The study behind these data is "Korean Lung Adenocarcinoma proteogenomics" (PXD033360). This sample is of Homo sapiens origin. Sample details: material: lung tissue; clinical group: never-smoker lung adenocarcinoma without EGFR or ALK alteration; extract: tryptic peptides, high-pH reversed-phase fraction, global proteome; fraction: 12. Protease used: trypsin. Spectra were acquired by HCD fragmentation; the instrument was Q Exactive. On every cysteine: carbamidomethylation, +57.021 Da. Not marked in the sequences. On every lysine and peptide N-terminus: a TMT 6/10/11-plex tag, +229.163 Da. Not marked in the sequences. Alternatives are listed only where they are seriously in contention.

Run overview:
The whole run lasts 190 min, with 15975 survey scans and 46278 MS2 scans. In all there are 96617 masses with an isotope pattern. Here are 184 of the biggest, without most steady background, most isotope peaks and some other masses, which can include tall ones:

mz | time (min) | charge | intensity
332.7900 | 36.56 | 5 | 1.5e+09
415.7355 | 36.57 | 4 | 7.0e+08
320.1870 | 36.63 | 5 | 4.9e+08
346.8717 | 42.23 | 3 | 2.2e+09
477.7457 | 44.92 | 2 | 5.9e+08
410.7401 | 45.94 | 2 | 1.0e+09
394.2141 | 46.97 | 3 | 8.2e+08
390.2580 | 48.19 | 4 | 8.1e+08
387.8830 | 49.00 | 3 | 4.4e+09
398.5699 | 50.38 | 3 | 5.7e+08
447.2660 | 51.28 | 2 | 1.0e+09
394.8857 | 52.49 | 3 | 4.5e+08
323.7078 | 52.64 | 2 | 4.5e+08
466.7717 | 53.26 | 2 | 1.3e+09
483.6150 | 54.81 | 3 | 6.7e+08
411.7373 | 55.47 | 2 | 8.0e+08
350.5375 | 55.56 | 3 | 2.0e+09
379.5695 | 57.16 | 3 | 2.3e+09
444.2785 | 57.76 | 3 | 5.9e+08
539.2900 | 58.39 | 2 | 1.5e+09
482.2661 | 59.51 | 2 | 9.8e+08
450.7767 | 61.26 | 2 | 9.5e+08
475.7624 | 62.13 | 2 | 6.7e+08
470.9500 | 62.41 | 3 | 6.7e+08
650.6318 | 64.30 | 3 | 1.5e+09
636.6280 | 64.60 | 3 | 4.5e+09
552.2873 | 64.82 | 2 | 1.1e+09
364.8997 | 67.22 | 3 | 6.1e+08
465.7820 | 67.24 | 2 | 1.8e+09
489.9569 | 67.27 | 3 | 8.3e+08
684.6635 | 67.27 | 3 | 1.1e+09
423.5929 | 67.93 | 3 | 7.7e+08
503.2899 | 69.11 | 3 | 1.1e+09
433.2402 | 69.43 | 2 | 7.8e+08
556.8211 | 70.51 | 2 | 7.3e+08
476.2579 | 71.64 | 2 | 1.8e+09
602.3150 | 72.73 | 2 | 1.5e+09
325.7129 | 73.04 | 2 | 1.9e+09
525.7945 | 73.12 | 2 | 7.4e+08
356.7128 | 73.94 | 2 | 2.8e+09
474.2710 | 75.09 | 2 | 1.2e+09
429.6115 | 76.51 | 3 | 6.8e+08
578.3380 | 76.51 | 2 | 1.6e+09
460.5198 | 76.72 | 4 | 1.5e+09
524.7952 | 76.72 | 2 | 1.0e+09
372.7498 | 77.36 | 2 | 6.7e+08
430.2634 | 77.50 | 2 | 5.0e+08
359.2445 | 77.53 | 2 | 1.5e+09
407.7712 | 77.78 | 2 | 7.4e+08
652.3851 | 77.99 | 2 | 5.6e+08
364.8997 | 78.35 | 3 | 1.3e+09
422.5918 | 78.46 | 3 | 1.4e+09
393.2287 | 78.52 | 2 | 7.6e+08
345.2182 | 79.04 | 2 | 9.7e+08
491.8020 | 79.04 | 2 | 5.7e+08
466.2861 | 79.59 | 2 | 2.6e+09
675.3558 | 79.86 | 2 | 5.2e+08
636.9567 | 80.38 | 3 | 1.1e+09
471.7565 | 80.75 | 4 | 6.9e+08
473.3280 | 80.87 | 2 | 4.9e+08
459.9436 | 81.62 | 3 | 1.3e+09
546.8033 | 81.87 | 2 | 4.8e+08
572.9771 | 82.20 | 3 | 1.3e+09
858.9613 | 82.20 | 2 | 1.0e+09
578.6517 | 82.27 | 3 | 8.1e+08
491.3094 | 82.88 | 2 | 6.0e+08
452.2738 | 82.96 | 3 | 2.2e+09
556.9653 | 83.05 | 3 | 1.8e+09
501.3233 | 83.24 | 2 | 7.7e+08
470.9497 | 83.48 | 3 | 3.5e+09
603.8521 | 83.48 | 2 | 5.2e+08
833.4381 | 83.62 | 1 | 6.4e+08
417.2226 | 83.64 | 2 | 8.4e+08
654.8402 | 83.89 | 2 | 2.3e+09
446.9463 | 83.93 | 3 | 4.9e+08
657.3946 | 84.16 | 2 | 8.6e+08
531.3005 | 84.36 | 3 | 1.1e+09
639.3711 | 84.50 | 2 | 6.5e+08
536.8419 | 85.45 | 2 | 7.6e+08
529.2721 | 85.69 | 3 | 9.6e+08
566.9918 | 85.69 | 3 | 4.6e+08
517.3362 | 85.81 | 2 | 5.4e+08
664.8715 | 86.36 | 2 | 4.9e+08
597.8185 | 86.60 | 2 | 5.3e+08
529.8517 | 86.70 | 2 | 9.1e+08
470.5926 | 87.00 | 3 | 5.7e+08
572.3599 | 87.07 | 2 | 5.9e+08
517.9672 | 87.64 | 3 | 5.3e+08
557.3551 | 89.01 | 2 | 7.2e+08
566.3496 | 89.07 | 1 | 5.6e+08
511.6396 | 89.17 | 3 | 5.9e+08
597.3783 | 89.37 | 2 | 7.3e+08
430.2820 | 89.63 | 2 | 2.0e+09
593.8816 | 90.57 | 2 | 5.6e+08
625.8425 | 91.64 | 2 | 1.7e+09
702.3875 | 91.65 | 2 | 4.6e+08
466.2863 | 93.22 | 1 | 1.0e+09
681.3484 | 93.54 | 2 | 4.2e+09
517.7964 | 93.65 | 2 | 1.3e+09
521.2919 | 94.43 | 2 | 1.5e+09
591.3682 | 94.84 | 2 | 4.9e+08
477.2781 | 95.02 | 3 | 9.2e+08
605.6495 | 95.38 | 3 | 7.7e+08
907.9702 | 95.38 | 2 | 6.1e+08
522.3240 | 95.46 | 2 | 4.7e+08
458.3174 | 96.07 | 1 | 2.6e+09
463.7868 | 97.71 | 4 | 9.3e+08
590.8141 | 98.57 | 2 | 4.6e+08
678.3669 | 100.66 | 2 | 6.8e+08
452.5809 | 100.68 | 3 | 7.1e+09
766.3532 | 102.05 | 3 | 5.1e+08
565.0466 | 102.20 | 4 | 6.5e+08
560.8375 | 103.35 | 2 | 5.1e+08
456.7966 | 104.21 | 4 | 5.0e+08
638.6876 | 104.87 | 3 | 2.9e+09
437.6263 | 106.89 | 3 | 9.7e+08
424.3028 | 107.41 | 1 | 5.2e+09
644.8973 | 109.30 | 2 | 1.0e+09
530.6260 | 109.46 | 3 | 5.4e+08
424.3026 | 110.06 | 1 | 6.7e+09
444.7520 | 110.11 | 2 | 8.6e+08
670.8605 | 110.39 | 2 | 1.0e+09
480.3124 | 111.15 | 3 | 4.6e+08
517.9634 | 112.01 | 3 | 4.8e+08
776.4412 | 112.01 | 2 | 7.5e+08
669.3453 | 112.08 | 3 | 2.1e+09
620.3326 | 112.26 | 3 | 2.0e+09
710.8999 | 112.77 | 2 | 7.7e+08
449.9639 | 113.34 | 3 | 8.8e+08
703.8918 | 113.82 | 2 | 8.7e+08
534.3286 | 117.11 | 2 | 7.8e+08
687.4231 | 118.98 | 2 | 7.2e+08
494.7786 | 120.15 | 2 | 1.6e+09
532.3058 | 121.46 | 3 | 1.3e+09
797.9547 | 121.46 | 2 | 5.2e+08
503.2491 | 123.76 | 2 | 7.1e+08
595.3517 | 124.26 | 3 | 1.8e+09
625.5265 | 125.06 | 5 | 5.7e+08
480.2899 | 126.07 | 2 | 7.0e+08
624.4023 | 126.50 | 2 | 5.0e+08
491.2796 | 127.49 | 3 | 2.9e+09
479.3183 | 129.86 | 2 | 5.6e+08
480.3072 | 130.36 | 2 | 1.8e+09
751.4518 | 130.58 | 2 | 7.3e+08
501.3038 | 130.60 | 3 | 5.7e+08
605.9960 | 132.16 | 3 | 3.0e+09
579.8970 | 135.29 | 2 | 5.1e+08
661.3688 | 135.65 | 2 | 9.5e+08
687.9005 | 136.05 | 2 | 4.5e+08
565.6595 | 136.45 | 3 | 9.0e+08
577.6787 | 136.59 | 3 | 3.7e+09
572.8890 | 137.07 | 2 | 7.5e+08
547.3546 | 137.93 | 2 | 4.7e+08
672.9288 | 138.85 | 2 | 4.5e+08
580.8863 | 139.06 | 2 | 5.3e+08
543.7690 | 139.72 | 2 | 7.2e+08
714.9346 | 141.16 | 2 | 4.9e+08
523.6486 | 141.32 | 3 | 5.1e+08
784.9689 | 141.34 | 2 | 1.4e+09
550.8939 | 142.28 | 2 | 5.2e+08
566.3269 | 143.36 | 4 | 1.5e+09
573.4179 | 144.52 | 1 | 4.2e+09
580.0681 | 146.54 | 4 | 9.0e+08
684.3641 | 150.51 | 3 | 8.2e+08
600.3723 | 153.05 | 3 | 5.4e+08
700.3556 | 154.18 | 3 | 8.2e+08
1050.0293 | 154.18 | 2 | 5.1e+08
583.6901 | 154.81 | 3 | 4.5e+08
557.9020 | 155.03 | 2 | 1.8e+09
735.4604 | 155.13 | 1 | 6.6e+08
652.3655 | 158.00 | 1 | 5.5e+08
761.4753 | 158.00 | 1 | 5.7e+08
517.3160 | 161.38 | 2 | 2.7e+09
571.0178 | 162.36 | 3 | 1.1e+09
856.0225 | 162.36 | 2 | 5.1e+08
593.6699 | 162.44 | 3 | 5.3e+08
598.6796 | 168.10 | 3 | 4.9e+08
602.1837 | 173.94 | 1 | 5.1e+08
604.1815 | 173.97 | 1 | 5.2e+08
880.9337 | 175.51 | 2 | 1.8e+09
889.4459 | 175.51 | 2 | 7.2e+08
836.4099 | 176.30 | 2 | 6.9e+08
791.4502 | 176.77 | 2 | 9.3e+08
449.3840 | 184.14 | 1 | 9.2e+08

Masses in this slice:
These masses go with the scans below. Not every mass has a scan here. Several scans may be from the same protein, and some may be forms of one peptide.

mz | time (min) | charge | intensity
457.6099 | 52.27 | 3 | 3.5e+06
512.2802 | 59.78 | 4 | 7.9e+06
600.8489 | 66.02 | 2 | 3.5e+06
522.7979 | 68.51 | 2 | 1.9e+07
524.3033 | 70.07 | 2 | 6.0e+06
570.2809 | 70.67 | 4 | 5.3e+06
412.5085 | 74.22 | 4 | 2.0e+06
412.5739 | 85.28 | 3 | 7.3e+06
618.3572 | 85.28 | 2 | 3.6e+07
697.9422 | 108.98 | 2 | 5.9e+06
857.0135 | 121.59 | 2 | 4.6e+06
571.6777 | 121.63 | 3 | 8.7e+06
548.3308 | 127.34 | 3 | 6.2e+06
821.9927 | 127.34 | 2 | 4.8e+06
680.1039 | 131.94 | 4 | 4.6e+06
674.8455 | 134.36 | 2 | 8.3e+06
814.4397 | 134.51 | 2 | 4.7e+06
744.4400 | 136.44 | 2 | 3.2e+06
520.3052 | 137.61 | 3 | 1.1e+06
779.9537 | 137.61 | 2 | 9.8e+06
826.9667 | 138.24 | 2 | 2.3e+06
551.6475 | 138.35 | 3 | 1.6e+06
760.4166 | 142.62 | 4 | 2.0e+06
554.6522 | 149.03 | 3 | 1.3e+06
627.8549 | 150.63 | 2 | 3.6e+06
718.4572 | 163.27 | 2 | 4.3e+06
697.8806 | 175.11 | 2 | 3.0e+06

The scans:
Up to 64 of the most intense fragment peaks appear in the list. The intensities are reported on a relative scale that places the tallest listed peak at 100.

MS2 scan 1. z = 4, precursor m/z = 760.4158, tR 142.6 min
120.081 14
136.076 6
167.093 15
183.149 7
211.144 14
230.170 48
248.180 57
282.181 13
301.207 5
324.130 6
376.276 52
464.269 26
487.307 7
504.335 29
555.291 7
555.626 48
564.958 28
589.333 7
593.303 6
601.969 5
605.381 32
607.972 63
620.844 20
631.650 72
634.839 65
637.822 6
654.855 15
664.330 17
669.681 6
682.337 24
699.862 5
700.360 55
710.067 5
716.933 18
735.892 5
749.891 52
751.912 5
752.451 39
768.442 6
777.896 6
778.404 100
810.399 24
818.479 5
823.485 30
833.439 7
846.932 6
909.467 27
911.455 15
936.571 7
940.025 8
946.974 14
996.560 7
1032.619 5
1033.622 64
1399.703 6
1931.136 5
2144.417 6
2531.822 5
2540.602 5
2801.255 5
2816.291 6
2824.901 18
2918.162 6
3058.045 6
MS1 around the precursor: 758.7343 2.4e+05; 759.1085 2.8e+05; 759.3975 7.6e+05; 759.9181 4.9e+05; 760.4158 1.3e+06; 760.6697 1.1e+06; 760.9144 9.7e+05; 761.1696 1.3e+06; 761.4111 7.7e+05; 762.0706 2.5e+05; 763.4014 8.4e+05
Interpreted peaks: 376.276 y1, 504.335 y2, 605.381 y3, 752.451 y4, 823.485 y5, 936.571 y6, 1033.622 y7, 634.839 b7^2+, 1399.703 b8, 700.360 b8^2+, 749.891 b9^2+, 778.404 b10^2+, 846.932 b11^2+, 564.958 b11^3+, 911.455 b12^2+, 607.972 b12^3+, 946.974 b13^2+, 631.650 b13^3+, 487.307 y2-NH3, 183.149 int(LP-CO), 211.144 int(LP), 282.181 int(ALP), 324.130 int(GHE), 120.081 imm(F), 230.170 cleaved tag
Proposed sequence: KGETFSCMVGHEALPLAFTQK
Conf.: almost certain, 99%
Other possibilities: none

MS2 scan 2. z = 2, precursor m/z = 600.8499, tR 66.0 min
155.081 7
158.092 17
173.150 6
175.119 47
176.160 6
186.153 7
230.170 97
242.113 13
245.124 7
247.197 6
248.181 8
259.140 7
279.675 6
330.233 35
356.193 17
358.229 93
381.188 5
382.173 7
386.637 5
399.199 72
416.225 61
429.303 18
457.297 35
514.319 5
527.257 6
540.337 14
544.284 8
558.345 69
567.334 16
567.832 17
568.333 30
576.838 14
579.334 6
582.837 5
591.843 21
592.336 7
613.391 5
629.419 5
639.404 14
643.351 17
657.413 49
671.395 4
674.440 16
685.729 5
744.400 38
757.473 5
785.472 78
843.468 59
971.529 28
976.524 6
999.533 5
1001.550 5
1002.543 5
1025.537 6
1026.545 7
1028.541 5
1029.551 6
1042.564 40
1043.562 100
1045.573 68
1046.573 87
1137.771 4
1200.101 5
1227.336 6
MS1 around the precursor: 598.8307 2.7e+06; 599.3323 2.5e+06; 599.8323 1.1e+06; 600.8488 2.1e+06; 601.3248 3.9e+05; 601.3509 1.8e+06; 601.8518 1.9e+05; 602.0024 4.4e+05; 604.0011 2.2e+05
Interpreted peaks: 175.119 y1, 416.225 y4, 544.284 y5, 643.351 y6, 744.400 y7, 843.468 y8, 358.229 b1, 457.297 b2, 558.345 b3, 657.413 b4, 785.472 b5, 158.092 y1-NH3, 245.124 y2-NH3, 399.199 y4-NH3, 527.257 y5-NH3, 540.337 b3-H2O, 639.404 b4-H2O, 330.233 a1, 429.303 a2, 629.419 a4, 757.473 a5, 591.843 p-H2O^2+, 592.336 p-NH3^2+, 155.081 int(PG), 242.113 int(PGS), 230.170 cleaved tag
Proposed sequence: QVTVQPGSR
Conf.: almost certain, 99%
Other possibilities: none

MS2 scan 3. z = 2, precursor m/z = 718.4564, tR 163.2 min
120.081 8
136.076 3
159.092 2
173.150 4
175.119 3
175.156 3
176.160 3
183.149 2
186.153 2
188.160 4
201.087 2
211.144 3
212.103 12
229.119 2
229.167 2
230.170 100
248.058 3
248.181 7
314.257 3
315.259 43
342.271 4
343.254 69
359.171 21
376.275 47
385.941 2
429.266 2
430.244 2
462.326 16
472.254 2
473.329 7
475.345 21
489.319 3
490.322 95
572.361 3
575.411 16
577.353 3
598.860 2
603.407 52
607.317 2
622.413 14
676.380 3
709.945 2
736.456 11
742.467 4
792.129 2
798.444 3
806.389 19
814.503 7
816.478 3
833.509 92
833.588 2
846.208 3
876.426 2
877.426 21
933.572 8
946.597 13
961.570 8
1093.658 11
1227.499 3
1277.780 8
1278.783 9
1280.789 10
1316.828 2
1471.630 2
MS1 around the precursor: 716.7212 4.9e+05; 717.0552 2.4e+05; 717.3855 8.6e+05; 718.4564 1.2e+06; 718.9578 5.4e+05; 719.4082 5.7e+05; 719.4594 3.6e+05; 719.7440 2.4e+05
Interpreted peaks: 376.275 y1, 475.345 y2, 622.413 y3, 736.456 y4, 833.509 y5, 946.597 y6, 1093.658 y7, 343.254 b1, 490.322 b2, 603.407 b3, 814.503 b5, 961.570 b6, 816.478 y5-NH3, 315.259 a1, 462.326 a2, 575.411 a3, 933.572 a6, 709.945 p-NH3^2+, 183.149 int(LP-CO), 211.144 int(LP), 212.103 int(PN), 359.171 int(PNF), 472.254 int(FLPN), 120.081 imm(F), 230.170 cleaved tag
Proposed sequence: LFLPNFVK
Conf.: almost certain, 99%
Other possibilities: none

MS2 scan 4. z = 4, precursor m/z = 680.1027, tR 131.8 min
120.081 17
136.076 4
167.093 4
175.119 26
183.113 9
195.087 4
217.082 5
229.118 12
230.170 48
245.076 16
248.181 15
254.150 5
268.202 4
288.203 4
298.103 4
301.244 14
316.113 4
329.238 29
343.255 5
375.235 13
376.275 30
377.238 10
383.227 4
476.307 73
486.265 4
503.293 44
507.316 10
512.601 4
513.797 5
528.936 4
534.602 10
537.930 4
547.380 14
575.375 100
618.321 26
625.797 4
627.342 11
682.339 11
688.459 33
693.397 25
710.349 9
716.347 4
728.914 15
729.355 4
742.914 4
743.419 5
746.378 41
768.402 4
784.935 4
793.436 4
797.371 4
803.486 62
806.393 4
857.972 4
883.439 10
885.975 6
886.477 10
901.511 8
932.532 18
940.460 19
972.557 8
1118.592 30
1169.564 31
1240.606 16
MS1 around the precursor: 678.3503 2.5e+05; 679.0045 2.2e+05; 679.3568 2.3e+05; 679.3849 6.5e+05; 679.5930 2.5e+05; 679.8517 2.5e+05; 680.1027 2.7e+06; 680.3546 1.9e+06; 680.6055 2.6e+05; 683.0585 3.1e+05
Interpreted peaks: 175.119 y1, 288.203 y2, 375.235 y3, 503.293 y4, 618.321 y5, 746.378 y6, 883.439 y7, 940.460 y8, 1169.564 y10, 1240.606 y11, 329.238 b1, 476.307 b2, 575.375 b3, 688.459 b4, 803.486 b5, 932.532 b6, 1118.592 b8, 486.265 y4-NH3, 729.355 y6-NH3, 301.244 a1, 547.380 a3, 167.093 int(GH-CO), 195.087 int(GH), 217.082 int(DE-CO), 229.118 int(LD), 245.076 int(DE), 298.103 int(DEA-H2O), 316.113 int(DEA), 120.081 imm(F), 230.170 cleaved tag
Proposed sequence: VFVLDEADVM(ox)IATQGHQDQSIR
Conf.: almost certain, 99%
Other possibilities: none

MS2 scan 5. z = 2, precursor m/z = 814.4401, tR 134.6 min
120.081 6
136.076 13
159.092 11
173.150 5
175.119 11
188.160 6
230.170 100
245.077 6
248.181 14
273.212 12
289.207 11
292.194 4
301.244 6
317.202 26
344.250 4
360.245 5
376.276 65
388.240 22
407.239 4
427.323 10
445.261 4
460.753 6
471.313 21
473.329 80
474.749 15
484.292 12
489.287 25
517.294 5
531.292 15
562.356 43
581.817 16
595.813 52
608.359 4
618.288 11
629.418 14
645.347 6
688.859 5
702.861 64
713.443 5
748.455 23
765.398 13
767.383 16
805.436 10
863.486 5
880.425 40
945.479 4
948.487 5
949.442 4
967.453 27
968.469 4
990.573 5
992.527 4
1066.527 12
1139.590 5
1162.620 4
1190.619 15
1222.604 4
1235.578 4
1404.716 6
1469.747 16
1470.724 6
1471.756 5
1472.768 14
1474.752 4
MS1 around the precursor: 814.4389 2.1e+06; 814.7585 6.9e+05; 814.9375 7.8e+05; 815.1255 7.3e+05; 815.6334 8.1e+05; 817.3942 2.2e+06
Interpreted peaks: 376.276 y1, 562.356 y2, 748.455 y4, 863.486 y5, 992.527 y6, 1139.590 y7, 317.202 b1, 388.240 b2, 489.287 b3, 765.398 b5, 880.425 b6, 967.453 b7, 1066.527 b8, 949.442 b7-H2O, 289.207 a1, 360.245 a2, 805.436 p-H2O^2+, 120.081 imm(F), 159.092 imm(W), 230.170 cleaved tag
Proposed sequence: SATFEDSVWK
Conf.: almost certain, 99%
Other possibilities: none

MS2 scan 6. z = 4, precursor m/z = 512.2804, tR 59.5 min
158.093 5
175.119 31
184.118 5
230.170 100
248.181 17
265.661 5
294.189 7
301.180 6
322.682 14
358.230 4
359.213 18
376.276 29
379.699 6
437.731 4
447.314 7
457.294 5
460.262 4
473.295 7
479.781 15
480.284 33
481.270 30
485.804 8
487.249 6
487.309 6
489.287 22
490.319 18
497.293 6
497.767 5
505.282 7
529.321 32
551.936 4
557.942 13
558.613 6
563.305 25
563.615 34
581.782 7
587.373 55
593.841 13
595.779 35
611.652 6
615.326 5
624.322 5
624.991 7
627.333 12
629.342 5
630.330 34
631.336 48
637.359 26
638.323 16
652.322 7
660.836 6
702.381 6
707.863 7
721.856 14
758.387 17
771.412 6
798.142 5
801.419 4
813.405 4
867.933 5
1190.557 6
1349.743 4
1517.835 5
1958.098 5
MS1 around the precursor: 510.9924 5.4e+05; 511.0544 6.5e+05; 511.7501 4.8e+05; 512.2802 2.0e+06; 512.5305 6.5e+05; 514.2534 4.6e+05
Interpreted peaks: 376.276 y1, 490.319 y2, 587.373 y3, 294.189 y3^2+, 457.294 y6^2+, 485.804 y7^2+, 529.321 y8^2+, 593.841 y9^2+, 637.359 y10^2+, 563.305 y13^3+, 359.213 b1, 322.682 b3^2+, 1190.557 b9, 595.779 b9^2+, 652.322 b10^2+, 487.249 b11^3+, 473.295 y2-NH3, 771.412 y12-NH3^2+, 627.333 b3-NH3, 721.856 b11-NH3^2+, 460.262 a2, 230.170 cleaved tag
Proposed sequence: EERESESGGLRPNK
Conf.: almost certain, 99%
Other possibilities: none

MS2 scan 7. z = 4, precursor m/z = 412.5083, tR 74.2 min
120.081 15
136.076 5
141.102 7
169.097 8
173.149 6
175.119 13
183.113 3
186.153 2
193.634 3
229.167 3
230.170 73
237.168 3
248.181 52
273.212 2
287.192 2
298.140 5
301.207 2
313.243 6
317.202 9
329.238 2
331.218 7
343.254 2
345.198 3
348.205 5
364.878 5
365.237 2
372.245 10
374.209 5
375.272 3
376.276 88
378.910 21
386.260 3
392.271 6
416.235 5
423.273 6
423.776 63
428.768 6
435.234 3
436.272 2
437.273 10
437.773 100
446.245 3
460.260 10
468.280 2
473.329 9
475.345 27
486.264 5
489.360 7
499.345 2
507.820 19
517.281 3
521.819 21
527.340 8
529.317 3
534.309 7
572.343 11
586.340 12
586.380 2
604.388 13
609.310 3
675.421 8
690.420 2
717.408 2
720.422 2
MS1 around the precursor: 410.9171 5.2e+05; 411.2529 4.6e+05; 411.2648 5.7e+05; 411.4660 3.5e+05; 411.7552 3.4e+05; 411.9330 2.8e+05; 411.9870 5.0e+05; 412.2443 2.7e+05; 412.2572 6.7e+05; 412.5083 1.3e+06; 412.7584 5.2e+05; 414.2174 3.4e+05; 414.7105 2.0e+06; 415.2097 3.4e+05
Interpreted peaks: 376.276 y1, 475.345 y2, 604.388 y3, 675.421 y4, 331.218 b1, 460.260 b2, 517.281 b3, 437.773 b4^2+, 521.819 b6^2+, 586.340 b7^2+, 586.380 y3-H2O, 428.768 b4-H2O^2+, 298.140 int(PAE), 230.170 cleaved tag
Proposed sequence: TEGKPAEVK selected as M+1
Conf.: almost certain, 99%
Other possibilities: none

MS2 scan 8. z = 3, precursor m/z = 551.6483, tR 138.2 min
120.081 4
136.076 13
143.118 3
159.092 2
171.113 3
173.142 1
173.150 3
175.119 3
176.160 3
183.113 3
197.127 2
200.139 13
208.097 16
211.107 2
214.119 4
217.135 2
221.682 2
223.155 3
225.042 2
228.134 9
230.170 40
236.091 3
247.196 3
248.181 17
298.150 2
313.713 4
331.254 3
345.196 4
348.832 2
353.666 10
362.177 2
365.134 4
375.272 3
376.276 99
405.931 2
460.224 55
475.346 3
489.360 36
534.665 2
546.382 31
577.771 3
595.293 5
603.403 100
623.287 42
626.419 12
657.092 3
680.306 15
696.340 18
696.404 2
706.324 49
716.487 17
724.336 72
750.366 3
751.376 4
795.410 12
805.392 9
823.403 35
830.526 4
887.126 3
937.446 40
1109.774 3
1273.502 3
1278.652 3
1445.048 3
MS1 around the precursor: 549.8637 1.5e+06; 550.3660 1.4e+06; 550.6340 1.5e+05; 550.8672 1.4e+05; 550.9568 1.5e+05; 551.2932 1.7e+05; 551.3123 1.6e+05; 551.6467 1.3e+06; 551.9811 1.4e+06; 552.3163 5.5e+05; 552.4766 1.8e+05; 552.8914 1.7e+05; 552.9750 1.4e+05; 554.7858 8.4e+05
Interpreted peaks: 376.276 y1, 489.360 y2, 546.382 y3, 603.403 y4, 716.487 y5, 830.526 y6, 345.196 b1, 460.224 b2, 623.287 b3, 724.336 b4, 823.403 b5, 937.446 b6, 706.324 b4-H2O, 805.392 b5-H2O, 595.293 a3, 696.340 a4, 795.410 a5, 143.118 int(LG-CO), 171.113 int(LG), 200.139 int(NL-CO), 214.119 int(VN), 228.134 int(NL), 136.076 imm(Y), 230.170 cleaved tag
Proposed sequence: DDYTVNLGGLK
Conf.: almost certain, 99%
Other possibilities: none

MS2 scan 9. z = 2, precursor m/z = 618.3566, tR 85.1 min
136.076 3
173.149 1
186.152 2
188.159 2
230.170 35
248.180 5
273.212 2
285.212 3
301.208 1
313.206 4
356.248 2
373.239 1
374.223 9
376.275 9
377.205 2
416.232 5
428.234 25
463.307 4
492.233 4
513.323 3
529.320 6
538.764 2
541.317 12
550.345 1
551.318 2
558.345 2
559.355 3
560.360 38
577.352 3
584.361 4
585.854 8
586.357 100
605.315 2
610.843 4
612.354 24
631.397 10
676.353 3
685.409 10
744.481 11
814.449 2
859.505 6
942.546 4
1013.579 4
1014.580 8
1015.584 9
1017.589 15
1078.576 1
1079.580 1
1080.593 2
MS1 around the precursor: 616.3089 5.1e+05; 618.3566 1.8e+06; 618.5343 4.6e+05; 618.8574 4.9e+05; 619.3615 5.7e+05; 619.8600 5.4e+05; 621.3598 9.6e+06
Interpreted peaks: 376.275 y1, 463.307 y2, 560.360 y3, 631.397 y4, 744.481 y5, 859.505 y6, 377.205 b1, 492.233 b2, 605.315 b3, 676.353 b4, 428.234 b2-CH4SO, 541.317 b3-CH4SO, 612.354 b4-CH4SO, 586.357 p-CH4SO^2+, 230.170 cleaved tag
Proposed sequence: M(ox)DLAPSK
Conf.: almost certain, 99%
Other possibilities: none

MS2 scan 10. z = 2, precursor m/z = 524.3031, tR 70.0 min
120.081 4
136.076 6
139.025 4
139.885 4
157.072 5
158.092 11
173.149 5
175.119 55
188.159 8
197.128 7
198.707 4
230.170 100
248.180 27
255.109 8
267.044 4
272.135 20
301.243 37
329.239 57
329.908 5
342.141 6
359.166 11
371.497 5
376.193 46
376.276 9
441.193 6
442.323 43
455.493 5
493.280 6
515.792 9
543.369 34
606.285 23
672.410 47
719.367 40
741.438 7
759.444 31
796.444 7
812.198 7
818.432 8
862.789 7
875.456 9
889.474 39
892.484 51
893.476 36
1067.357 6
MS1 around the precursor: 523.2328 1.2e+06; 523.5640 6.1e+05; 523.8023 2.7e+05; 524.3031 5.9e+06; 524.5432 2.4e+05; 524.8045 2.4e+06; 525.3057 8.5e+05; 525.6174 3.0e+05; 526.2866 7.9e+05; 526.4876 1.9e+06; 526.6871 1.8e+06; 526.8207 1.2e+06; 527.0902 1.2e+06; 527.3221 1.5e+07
Interpreted peaks: 175.119 y1, 376.193 y3, 606.285 y5, 719.367 y6, 329.239 b1, 442.323 b2, 543.369 b3, 672.410 b4, 759.444 b5, 158.092 y1-NH3, 272.135 y2-NH3, 359.166 y3-NH3, 741.438 b5-H2O, 301.243 a1, 515.792 p-NH3^2+, 230.170 cleaved tag
Proposed sequence: VLTESNR
Conf.: almost certain, 99%
Other possibilities: none

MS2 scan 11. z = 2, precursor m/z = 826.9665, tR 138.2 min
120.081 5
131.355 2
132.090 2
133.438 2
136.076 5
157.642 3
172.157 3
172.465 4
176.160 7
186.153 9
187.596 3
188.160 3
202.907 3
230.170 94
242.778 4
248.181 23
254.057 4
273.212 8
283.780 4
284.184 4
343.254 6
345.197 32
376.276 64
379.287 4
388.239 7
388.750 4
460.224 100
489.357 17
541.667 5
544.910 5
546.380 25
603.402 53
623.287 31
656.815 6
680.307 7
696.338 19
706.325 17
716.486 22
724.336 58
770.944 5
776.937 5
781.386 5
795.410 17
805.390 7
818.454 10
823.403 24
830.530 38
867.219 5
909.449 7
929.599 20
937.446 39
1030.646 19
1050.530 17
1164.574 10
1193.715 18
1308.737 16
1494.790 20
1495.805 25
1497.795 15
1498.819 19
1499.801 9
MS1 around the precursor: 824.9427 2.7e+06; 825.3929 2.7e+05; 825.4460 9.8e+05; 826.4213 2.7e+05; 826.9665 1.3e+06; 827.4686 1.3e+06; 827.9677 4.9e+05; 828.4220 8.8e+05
The same neutral mass as scan 8, at another charge and at about the same time. Shared peaks include scan 8's b5, b6, y1, y2, y3, y4, y5 and y6.
Interpreted peaks: 376.276 y1, 489.357 y2, 546.380 y3, 603.402 y4, 716.486 y5, 830.530 y6, 929.599 y7, 1030.646 y8, 1193.715 y9, 1308.737 y10, 345.197 b1, 460.224 b2, 623.287 b3, 724.336 b4, 823.403 b5, 937.446 b6, 1050.530 b7, 1164.574 b9, 706.325 b4-H2O, 805.390 b5-H2O, 696.338 a4, 795.410 a5, 909.449 a6, 818.454 p-NH3^2+, 136.076 imm(Y), 230.170 cleaved tag
Proposed sequence: DDYTVNLGGLK
Conf.: almost certain, 99%
Other possibilities: none

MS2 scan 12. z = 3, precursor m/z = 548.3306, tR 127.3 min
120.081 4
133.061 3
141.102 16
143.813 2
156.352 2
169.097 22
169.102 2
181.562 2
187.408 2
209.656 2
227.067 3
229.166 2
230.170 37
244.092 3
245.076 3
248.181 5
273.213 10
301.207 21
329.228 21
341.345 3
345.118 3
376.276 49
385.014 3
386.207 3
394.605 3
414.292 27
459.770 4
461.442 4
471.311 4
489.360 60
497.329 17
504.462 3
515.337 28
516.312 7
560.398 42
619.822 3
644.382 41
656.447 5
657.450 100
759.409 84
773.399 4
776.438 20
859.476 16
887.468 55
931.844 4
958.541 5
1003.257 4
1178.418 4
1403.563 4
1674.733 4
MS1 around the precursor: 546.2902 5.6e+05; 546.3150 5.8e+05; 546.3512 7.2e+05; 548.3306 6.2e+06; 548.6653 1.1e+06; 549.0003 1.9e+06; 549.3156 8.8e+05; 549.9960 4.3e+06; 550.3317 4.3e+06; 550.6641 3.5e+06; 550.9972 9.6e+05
Interpreted peaks: 376.276 y1, 489.360 y2, 560.398 y3, 657.450 y4, 329.228 y4^2+, 301.207 b1, 414.292 b2, 515.337 b3, 644.382 b4, 759.409 b5, 887.468 b6, 497.329 b3-H2O, 273.213 a1, 859.476 a6, 141.102 int(PA-CO), 169.097 int(PA), 227.067 int(ED-H2O), 244.092 int(DQ), 245.076 int(ED), 230.170 cleaved tag
Proposed sequence: ALTEDQVPALK
Conf.: almost certain, 99%
Other possibilities: none

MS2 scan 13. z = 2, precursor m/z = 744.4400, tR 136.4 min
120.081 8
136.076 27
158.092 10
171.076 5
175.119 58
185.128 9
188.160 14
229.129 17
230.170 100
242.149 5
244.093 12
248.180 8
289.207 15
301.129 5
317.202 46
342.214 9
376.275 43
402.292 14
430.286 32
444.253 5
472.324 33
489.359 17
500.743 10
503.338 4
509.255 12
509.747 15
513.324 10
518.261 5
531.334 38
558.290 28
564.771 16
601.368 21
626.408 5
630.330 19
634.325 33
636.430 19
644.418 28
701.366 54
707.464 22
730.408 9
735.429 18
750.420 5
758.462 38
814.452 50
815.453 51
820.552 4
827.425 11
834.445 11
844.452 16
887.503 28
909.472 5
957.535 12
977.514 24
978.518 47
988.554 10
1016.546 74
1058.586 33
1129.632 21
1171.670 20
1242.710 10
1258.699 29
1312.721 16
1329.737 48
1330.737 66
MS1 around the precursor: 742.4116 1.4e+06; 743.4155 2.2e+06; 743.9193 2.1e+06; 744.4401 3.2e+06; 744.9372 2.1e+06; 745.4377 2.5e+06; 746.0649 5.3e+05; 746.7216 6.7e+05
Interpreted peaks: 175.119 y1, 472.324 y4, 601.368 y5, 730.408 y6, 844.452 y7, 957.535 y8, 1058.586 y9, 1171.670 y10, 317.202 b1, 430.286 b2, 531.334 b3, 644.418 b4, 758.462 b5, 887.503 b6, 1016.546 b7, 1129.632 b8, 1242.710 b9, 158.092 y1-NH3, 229.129 y2-NH3, 342.214 y3-NH3, 827.425 y7-NH3, 513.324 b3-H2O, 626.408 b4-H2O, 289.207 a1, 402.292 a2, 503.338 a3, 988.554 a7, 735.429 p-H2O^2+, 185.128 int(LA), 244.093 int(NE), 230.170 cleaved tag
Proposed sequence: SLTLNEEILAR
Conf.: highly likely, 90%
Other possibilities: none

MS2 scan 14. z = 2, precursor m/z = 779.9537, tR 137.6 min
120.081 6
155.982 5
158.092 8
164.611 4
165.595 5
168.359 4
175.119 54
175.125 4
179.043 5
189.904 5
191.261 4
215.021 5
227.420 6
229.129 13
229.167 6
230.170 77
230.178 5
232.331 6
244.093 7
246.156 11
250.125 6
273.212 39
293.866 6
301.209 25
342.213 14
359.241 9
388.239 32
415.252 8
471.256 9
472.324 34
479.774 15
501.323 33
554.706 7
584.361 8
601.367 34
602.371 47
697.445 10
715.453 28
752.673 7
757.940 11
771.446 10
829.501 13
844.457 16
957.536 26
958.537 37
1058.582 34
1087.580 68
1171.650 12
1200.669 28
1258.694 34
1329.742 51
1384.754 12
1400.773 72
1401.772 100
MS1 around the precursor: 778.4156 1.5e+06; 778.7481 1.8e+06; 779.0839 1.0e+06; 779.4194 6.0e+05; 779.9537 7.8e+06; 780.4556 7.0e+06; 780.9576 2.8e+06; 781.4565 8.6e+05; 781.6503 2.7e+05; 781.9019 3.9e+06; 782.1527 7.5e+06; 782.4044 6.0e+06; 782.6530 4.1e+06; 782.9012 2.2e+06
Against scan 13, the neutral mass is about 71.03 Da heavier. Recurring here: scan 13's y1, y4, y5, y7, y8 and y9. Moved by the same mass: scan 13's b1 to 388.239 (b2 here), b2 to 501.323 (b3 here), b3 to 602.371 (b4 here), b4 to 715.453 (b5 here), b5 to 829.501 (b6 here).
Interpreted peaks: 175.119 y1, 246.156 y2, 359.241 y3, 472.324 y4, 601.367 y5, 844.457 y7, 957.536 y8, 1058.582 y9, 1258.694 y11, 301.209 b1, 388.239 b2, 501.323 b3, 602.371 b4, 715.453 b5, 829.501 b6, 958.537 b7, 1087.580 b8, 1200.669 b9, 158.092 y1-NH3, 229.129 y2-NH3, 342.213 y3-NH3, 584.361 b4-H2O, 697.445 b5-H2O, 273.212 a1, 771.446 p-NH3^2+, 244.093 int(NE), 415.252 int(SLTL), 230.170 cleaved tag
Proposed sequence: ASLTLNEEILAR
Conf.: almost certain, 99%
Other possibilities: none

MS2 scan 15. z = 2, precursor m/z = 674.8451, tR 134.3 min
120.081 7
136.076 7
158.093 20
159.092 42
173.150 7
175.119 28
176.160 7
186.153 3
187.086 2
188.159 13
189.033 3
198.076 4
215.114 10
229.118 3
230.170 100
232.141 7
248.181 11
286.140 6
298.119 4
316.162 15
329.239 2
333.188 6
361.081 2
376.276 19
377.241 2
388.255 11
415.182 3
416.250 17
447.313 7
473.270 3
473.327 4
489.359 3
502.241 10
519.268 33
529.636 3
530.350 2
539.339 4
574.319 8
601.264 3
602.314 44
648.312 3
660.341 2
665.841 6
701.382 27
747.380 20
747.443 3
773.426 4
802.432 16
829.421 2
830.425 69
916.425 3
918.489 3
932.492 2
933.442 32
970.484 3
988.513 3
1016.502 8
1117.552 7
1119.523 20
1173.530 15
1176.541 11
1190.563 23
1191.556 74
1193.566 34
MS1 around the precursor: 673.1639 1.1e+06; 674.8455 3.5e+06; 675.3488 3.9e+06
Interpreted peaks: 175.119 y1, 232.141 y2, 333.188 y3, 519.268 y4, 648.312 y5, 747.380 y6, 933.442 y8, 416.250 b1, 473.270 b2, 602.314 b3, 701.382 b4, 830.425 b5, 1016.502 b6, 1117.552 b7, 158.093 y1-NH3, 215.114 y2-NH3, 316.162 y3-NH3, 502.241 y4-NH3, 916.425 y8-NH3, 388.255 a1, 574.319 a3, 802.432 a5, 988.513 a6, 665.841 p-H2O^2+, 229.118 int(EV), 286.140 int(GEV), 415.182 int(GEVE), 159.092 imm(W), 230.170 cleaved tag
Proposed sequence: WGEVEWTGR
Conf.: almost certain, 99%
Other possibilities: none

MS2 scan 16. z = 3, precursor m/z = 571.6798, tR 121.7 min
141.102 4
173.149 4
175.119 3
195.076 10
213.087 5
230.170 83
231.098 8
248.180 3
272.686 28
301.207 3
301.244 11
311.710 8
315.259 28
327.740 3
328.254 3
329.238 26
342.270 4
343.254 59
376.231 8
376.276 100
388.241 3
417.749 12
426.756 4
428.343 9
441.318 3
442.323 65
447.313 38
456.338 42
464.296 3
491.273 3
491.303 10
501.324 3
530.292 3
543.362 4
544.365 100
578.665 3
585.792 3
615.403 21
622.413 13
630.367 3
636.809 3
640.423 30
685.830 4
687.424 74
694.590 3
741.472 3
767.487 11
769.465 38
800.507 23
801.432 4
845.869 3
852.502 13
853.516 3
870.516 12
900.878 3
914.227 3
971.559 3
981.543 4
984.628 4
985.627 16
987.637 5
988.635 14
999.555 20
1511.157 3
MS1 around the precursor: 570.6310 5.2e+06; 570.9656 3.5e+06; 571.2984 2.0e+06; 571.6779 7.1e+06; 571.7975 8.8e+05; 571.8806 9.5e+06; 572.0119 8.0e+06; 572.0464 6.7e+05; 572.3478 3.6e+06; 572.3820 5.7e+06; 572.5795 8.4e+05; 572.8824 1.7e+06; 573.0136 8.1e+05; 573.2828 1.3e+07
Interpreted peaks: 376.276 y1, 447.313 y2, 544.365 y3, 272.686 y3^2+, 615.403 y4, 329.238 b1, 442.323 b2, 640.423 b4, 769.465 b5, 870.516 b6, 999.555 b7, 622.413 b4-H2O, 852.502 b6-H2O, 981.543 b7-H2O, 301.244 a1, 741.472 a5, 971.559 a7, 213.087 int(TE-H2O), 231.098 int(TE), 230.170 cleaved tag
Proposed sequence: VLPTETEVAPAK
Conf.: almost certain, 99%
Other possibilities: none

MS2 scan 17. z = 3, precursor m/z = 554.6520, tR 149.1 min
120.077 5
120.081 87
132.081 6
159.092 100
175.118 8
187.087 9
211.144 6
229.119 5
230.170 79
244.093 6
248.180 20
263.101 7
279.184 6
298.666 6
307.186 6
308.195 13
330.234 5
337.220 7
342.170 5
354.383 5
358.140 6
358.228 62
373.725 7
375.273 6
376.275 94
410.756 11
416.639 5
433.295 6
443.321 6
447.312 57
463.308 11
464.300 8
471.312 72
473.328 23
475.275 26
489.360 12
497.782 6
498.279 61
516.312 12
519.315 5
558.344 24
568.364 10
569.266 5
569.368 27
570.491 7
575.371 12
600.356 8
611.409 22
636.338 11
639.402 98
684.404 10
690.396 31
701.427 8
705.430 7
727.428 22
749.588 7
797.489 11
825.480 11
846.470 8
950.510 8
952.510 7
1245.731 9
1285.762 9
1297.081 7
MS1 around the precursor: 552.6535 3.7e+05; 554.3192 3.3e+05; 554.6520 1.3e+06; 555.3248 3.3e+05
Interpreted peaks: 376.275 y1, 447.312 y2, 575.371 y3, 690.396 y4, 358.228 b1, 471.312 b2, 568.364 b3, 639.402 b4, 825.480 b5, 558.344 y3-NH3, 330.234 a1, 443.321 a2, 611.409 a4, 797.489 a5, 211.144 int(LP), 244.093 int(DQ), 263.101 int(FD), 120.081 imm(F), 159.092 imm(W), 230.170 cleaved tag
Proposed sequence: QLPAWFDQAK
Conf.: almost certain, 99%
Other possibilities: none

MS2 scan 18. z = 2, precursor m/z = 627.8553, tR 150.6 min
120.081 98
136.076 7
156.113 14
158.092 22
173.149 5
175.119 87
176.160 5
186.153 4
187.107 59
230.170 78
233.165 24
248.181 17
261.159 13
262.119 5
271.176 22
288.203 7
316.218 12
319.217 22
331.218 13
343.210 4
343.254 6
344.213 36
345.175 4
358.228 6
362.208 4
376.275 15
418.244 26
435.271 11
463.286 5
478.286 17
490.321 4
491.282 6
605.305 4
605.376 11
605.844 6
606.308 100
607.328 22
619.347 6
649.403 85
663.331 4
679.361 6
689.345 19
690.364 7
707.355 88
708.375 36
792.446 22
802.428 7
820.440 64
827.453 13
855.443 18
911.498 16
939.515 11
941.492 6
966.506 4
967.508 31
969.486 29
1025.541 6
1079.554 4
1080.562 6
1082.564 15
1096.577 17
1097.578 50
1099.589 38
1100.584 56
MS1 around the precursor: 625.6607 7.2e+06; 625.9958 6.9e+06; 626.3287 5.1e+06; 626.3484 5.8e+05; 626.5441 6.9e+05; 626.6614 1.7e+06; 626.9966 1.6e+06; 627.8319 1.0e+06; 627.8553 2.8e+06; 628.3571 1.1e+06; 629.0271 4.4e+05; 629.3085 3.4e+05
Interpreted peaks: 175.119 y1, 288.203 y2, 435.271 y3, 649.403 y5, 911.498 y7, 344.213 b1, 491.282 b2, 606.308 b3, 707.355 b4, 820.440 b5, 967.508 b6, 158.092 y1-NH3, 271.176 y2-NH3, 418.244 y3-NH3, 689.345 b4-H2O, 802.428 b5-H2O, 316.218 a1, 463.286 a2, 679.361 a4, 792.446 a5, 939.515 a6, 619.347 p-NH3^2+, 233.165 int(IF-CO), 261.159 int(IF), 362.208 int(TIF), 120.081 imm(F), 230.170 cleaved tag
Proposed sequence: NFDTIFLR
Conf.: almost certain, 99%
Other possibilities: none

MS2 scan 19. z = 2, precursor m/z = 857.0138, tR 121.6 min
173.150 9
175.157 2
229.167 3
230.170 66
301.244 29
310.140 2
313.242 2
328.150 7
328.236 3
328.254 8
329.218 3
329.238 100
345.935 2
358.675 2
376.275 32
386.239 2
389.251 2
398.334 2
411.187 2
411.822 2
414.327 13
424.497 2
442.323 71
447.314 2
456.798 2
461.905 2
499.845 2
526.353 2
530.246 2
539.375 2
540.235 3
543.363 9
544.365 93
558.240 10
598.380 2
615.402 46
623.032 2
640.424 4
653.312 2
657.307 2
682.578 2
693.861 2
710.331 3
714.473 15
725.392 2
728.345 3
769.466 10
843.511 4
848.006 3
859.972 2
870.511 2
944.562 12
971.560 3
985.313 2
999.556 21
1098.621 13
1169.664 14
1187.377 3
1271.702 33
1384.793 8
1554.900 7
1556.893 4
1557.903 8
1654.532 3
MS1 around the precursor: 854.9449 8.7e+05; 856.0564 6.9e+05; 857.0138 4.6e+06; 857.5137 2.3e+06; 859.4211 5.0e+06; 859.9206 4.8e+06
The same neutral mass as scan 16, in a different charge state and at about the same time. Shared peaks include that scan's b4, b5, b6, b7, y1, y2, y3 and y4.
Interpreted peaks: 376.275 y1, 447.314 y2, 544.365 y3, 615.402 y4, 714.473 y5, 843.511 y6, 944.562 y7, 1271.702 y10, 1384.793 y11, 329.238 b1, 442.323 b2, 539.375 b3, 640.424 b4, 769.466 b5, 870.511 b6, 999.556 b7, 1098.621 b8, 1169.664 b9, 526.353 y3-H2O, 598.380 y4-NH3, 301.244 a1, 414.327 a2, 971.560 a7, 848.006 p-H2O^2+, 310.140 int(PTE-H2O), 328.150 int(PTE), 558.240 int(PTETE), 657.307 int(PTETEV), 230.170 cleaved tag
Proposed sequence: VLPTETEVAPAK
Conf.: almost certain, 99%
Other possibilities: none

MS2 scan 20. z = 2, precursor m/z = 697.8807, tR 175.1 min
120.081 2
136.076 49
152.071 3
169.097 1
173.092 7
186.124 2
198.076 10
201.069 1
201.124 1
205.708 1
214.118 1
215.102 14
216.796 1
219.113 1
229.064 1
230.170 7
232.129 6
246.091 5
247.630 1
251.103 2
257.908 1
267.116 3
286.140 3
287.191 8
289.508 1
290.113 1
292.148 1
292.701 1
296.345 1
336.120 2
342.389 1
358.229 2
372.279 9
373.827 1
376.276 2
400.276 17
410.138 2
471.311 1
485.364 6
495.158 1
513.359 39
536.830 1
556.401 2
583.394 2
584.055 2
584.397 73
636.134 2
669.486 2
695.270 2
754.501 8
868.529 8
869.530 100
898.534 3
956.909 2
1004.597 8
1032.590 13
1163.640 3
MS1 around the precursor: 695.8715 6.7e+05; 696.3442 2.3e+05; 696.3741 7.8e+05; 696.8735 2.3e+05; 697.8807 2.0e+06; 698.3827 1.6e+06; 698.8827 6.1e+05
Interpreted peaks: 232.129 y2, 287.191 b1, 400.276 b2, 513.359 b3, 584.397 b4, 754.501 b6, 869.530 b7, 1032.590 b8, 1163.640 b9, 214.118 y2-H2O, 215.102 y2-NH3, 372.279 a2, 485.364 a3, 556.401 a4, 1004.597 a8, 246.091 int(MN), 286.140 int(LGD), 336.120 int(GDY), 410.138 int(DYM), 136.076 imm(Y), 230.170 cleaved tag
Proposed sequence: GLLALGDYMNV
Conf.: almost certain, 99%
Other possibilities: none

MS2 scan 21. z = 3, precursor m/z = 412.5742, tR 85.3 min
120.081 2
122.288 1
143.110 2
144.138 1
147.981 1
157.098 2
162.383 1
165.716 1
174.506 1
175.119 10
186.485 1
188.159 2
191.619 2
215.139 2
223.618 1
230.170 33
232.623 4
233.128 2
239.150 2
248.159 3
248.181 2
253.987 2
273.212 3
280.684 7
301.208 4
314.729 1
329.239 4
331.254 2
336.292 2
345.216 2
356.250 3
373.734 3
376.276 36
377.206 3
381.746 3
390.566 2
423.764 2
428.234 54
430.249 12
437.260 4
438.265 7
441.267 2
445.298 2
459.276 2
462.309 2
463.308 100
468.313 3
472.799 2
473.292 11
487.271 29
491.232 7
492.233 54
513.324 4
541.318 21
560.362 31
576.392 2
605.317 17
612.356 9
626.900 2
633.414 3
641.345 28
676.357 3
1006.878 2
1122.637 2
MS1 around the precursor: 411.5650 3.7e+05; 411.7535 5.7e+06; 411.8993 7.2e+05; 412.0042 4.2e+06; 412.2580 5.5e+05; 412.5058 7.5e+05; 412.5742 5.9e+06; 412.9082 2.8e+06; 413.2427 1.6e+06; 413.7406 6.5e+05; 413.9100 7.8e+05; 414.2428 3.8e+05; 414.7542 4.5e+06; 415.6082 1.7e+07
Same neutral mass as scan 9, in a different charge state and at about the same time. The peaks in common include scan 9's b1, b2, b3, b4, y1, y2 and y3.
Interpreted peaks: 376.276 y1, 463.308 y2, 560.362 y3, 280.684 y3^2+, 377.206 b1, 492.233 b2, 605.317 b3, 676.357 b4, 445.298 y2-H2O, 428.234 b2-CH4SO, 541.318 b3-CH4SO, 612.356 b4-CH4SO, 230.170 cleaved tag
Proposed sequence: M(ox)DLAPSK
Conf.: almost certain, 99%
Other possibilities: none

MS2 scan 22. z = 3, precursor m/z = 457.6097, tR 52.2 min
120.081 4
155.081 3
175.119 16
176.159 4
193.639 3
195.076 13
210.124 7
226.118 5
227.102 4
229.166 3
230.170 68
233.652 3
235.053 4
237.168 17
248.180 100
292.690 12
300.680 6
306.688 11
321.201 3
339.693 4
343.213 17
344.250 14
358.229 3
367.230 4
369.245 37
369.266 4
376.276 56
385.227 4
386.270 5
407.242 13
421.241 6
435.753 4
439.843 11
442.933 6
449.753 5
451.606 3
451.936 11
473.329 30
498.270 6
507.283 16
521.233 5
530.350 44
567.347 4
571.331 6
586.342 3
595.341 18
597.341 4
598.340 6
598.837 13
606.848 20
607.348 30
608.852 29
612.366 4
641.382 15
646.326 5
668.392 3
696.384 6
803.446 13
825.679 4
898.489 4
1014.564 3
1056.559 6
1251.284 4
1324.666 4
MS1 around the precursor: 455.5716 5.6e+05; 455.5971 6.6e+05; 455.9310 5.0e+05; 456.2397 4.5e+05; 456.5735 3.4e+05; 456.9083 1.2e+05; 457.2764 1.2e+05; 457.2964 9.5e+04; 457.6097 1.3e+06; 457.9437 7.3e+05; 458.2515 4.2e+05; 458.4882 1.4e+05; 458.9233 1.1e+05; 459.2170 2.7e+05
Interpreted peaks: 376.276 y1, 473.329 y2, 237.168 y2^2+, 530.350 y3, 386.270 b1, 193.639 b1^2+, 612.366 b3, 306.688 b3^2+, 421.241 b5^2+, 898.489 b6, 449.753 b6^2+, 641.382 y4-NH3, 435.753 y6-H2O^2+, 233.652 b2-NH3^2+, 595.341 b3-NH3, 696.384 b4-NH3, 451.606 p-H2O^3+, 451.936 p-NH3^3+, 230.170 cleaved tag
Proposed sequence: RPETQGPK
Conf.: highly likely, 95%
Other possibilities: none

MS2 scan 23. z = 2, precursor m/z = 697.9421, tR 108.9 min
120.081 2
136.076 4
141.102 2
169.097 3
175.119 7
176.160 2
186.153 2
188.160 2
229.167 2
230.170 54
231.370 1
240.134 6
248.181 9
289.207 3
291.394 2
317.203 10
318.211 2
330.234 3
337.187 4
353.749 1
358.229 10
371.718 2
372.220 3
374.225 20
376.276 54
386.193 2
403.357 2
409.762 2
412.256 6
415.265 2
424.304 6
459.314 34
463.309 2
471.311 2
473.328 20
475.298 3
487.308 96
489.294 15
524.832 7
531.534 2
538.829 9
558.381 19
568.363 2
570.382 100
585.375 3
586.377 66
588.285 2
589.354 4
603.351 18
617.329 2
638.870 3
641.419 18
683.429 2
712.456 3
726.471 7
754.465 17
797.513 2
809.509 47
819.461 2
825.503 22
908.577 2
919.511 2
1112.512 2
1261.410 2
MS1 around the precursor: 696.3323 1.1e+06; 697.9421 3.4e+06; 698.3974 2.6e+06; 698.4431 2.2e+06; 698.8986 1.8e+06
Interpreted peaks: 376.276 y1, 473.328 y2, 570.382 y3, 641.419 y4, 712.456 y5, 809.509 y6, 908.577 y7, 317.203 b1, 374.225 b2, 487.308 b3, 586.377 b4, 683.429 b5, 754.465 b6, 825.503 b7, 568.363 b4-H2O, 289.207 a1, 459.314 a3, 558.381 a4, 726.471 a6, 797.513 a7, 141.102 int(PA-CO), 169.097 int(PA), 240.134 int(PAA), 337.187 int(PAAP), 230.170 cleaved tag
Proposed sequence: SGLVPAAPPK
Conf.: almost certain, 99%
Other possibilities: none

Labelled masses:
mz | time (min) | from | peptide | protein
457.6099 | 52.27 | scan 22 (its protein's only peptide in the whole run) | RPETQGPK | MMP28 (rests on one peptide)
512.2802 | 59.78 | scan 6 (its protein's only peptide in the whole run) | EERESESGGLRPNK | MED8 (rests on one peptide)
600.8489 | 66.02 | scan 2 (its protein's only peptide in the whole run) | QVTVQPGSR | UIMC1 (rests on one peptide)
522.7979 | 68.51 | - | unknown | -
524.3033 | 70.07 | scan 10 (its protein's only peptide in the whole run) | VLTESNR | ATP7A (rests on one peptide)
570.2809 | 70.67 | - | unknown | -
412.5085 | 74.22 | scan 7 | TEGKPAEVK selected as M+1 | MAP4
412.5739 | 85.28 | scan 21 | M(ox)DLAPSK | MAP4
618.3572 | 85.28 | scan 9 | M(ox)DLAPSK | MAP4
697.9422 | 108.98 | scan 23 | SGLVPAAPPK | MAP4
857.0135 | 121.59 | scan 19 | VLPTETEVAPAK | MAP4
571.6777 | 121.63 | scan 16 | VLPTETEVAPAK | MAP4
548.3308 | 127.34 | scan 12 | ALTEDQVPALK | MAP4
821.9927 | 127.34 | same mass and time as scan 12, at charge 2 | ALTEDQVPALK | MAP4
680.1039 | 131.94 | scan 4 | VFVLDEADVM(ox)IATQGHQDQSIR | DDX19A (or a close relative)
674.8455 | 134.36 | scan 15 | WGEVEWTGR | CAPN2
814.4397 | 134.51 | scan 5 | SATFEDSVWK | DDX19A (or a close relative)
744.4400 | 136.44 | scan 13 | SLTLNEEILAR | CAPN2
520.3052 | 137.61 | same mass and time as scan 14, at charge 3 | ASLTLNEEILAR | CAPN2
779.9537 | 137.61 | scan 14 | ASLTLNEEILAR | CAPN2
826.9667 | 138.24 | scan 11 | DDYTVNLGGLK | GFPT1
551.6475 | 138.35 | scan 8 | DDYTVNLGGLK | GFPT1
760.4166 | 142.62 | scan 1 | KGETFSCMVGHEALPLAFTQK | Immunoglobulin alpha-2 heavy chain (P0DOX2) (or a close relative)
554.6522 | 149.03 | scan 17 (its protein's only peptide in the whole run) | QLPAWFDQAK | FUCA2 (rests on one peptide)
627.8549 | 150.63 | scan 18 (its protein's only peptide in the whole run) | NFDTIFLR | AFG1L (rests on one peptide)
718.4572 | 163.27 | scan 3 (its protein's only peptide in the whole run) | LFLPNFVK | EDC3 (rests on one peptide)
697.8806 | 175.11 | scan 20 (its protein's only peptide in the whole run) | GLLALGDYMNV | EIF4A3 (rests on one peptide)

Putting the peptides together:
- Scans 4 and 5: 2 peptides of ATP-dependent RNA helicase DDX19A (DDX19A, Q9NUU7). These scans cover residues 237-258 and 273-282 of its 478 residues. Each could also come from a close relative.
- Scans 7, 9, 12, 16, 19, 21 and 23: 5 peptides of Microtubule-associated protein 4 (MAP4, P27816). These scans cover residues 335-346, 362-368, 543-553, 745-754 and 839-847 of its 1152 residues.
- Scans 13, 14 and 15: 3 peptides of Calpain-2 catalytic subunit (CAPN2, P17655). These scans cover residues 112-123 and 288-296 of its 700 residues.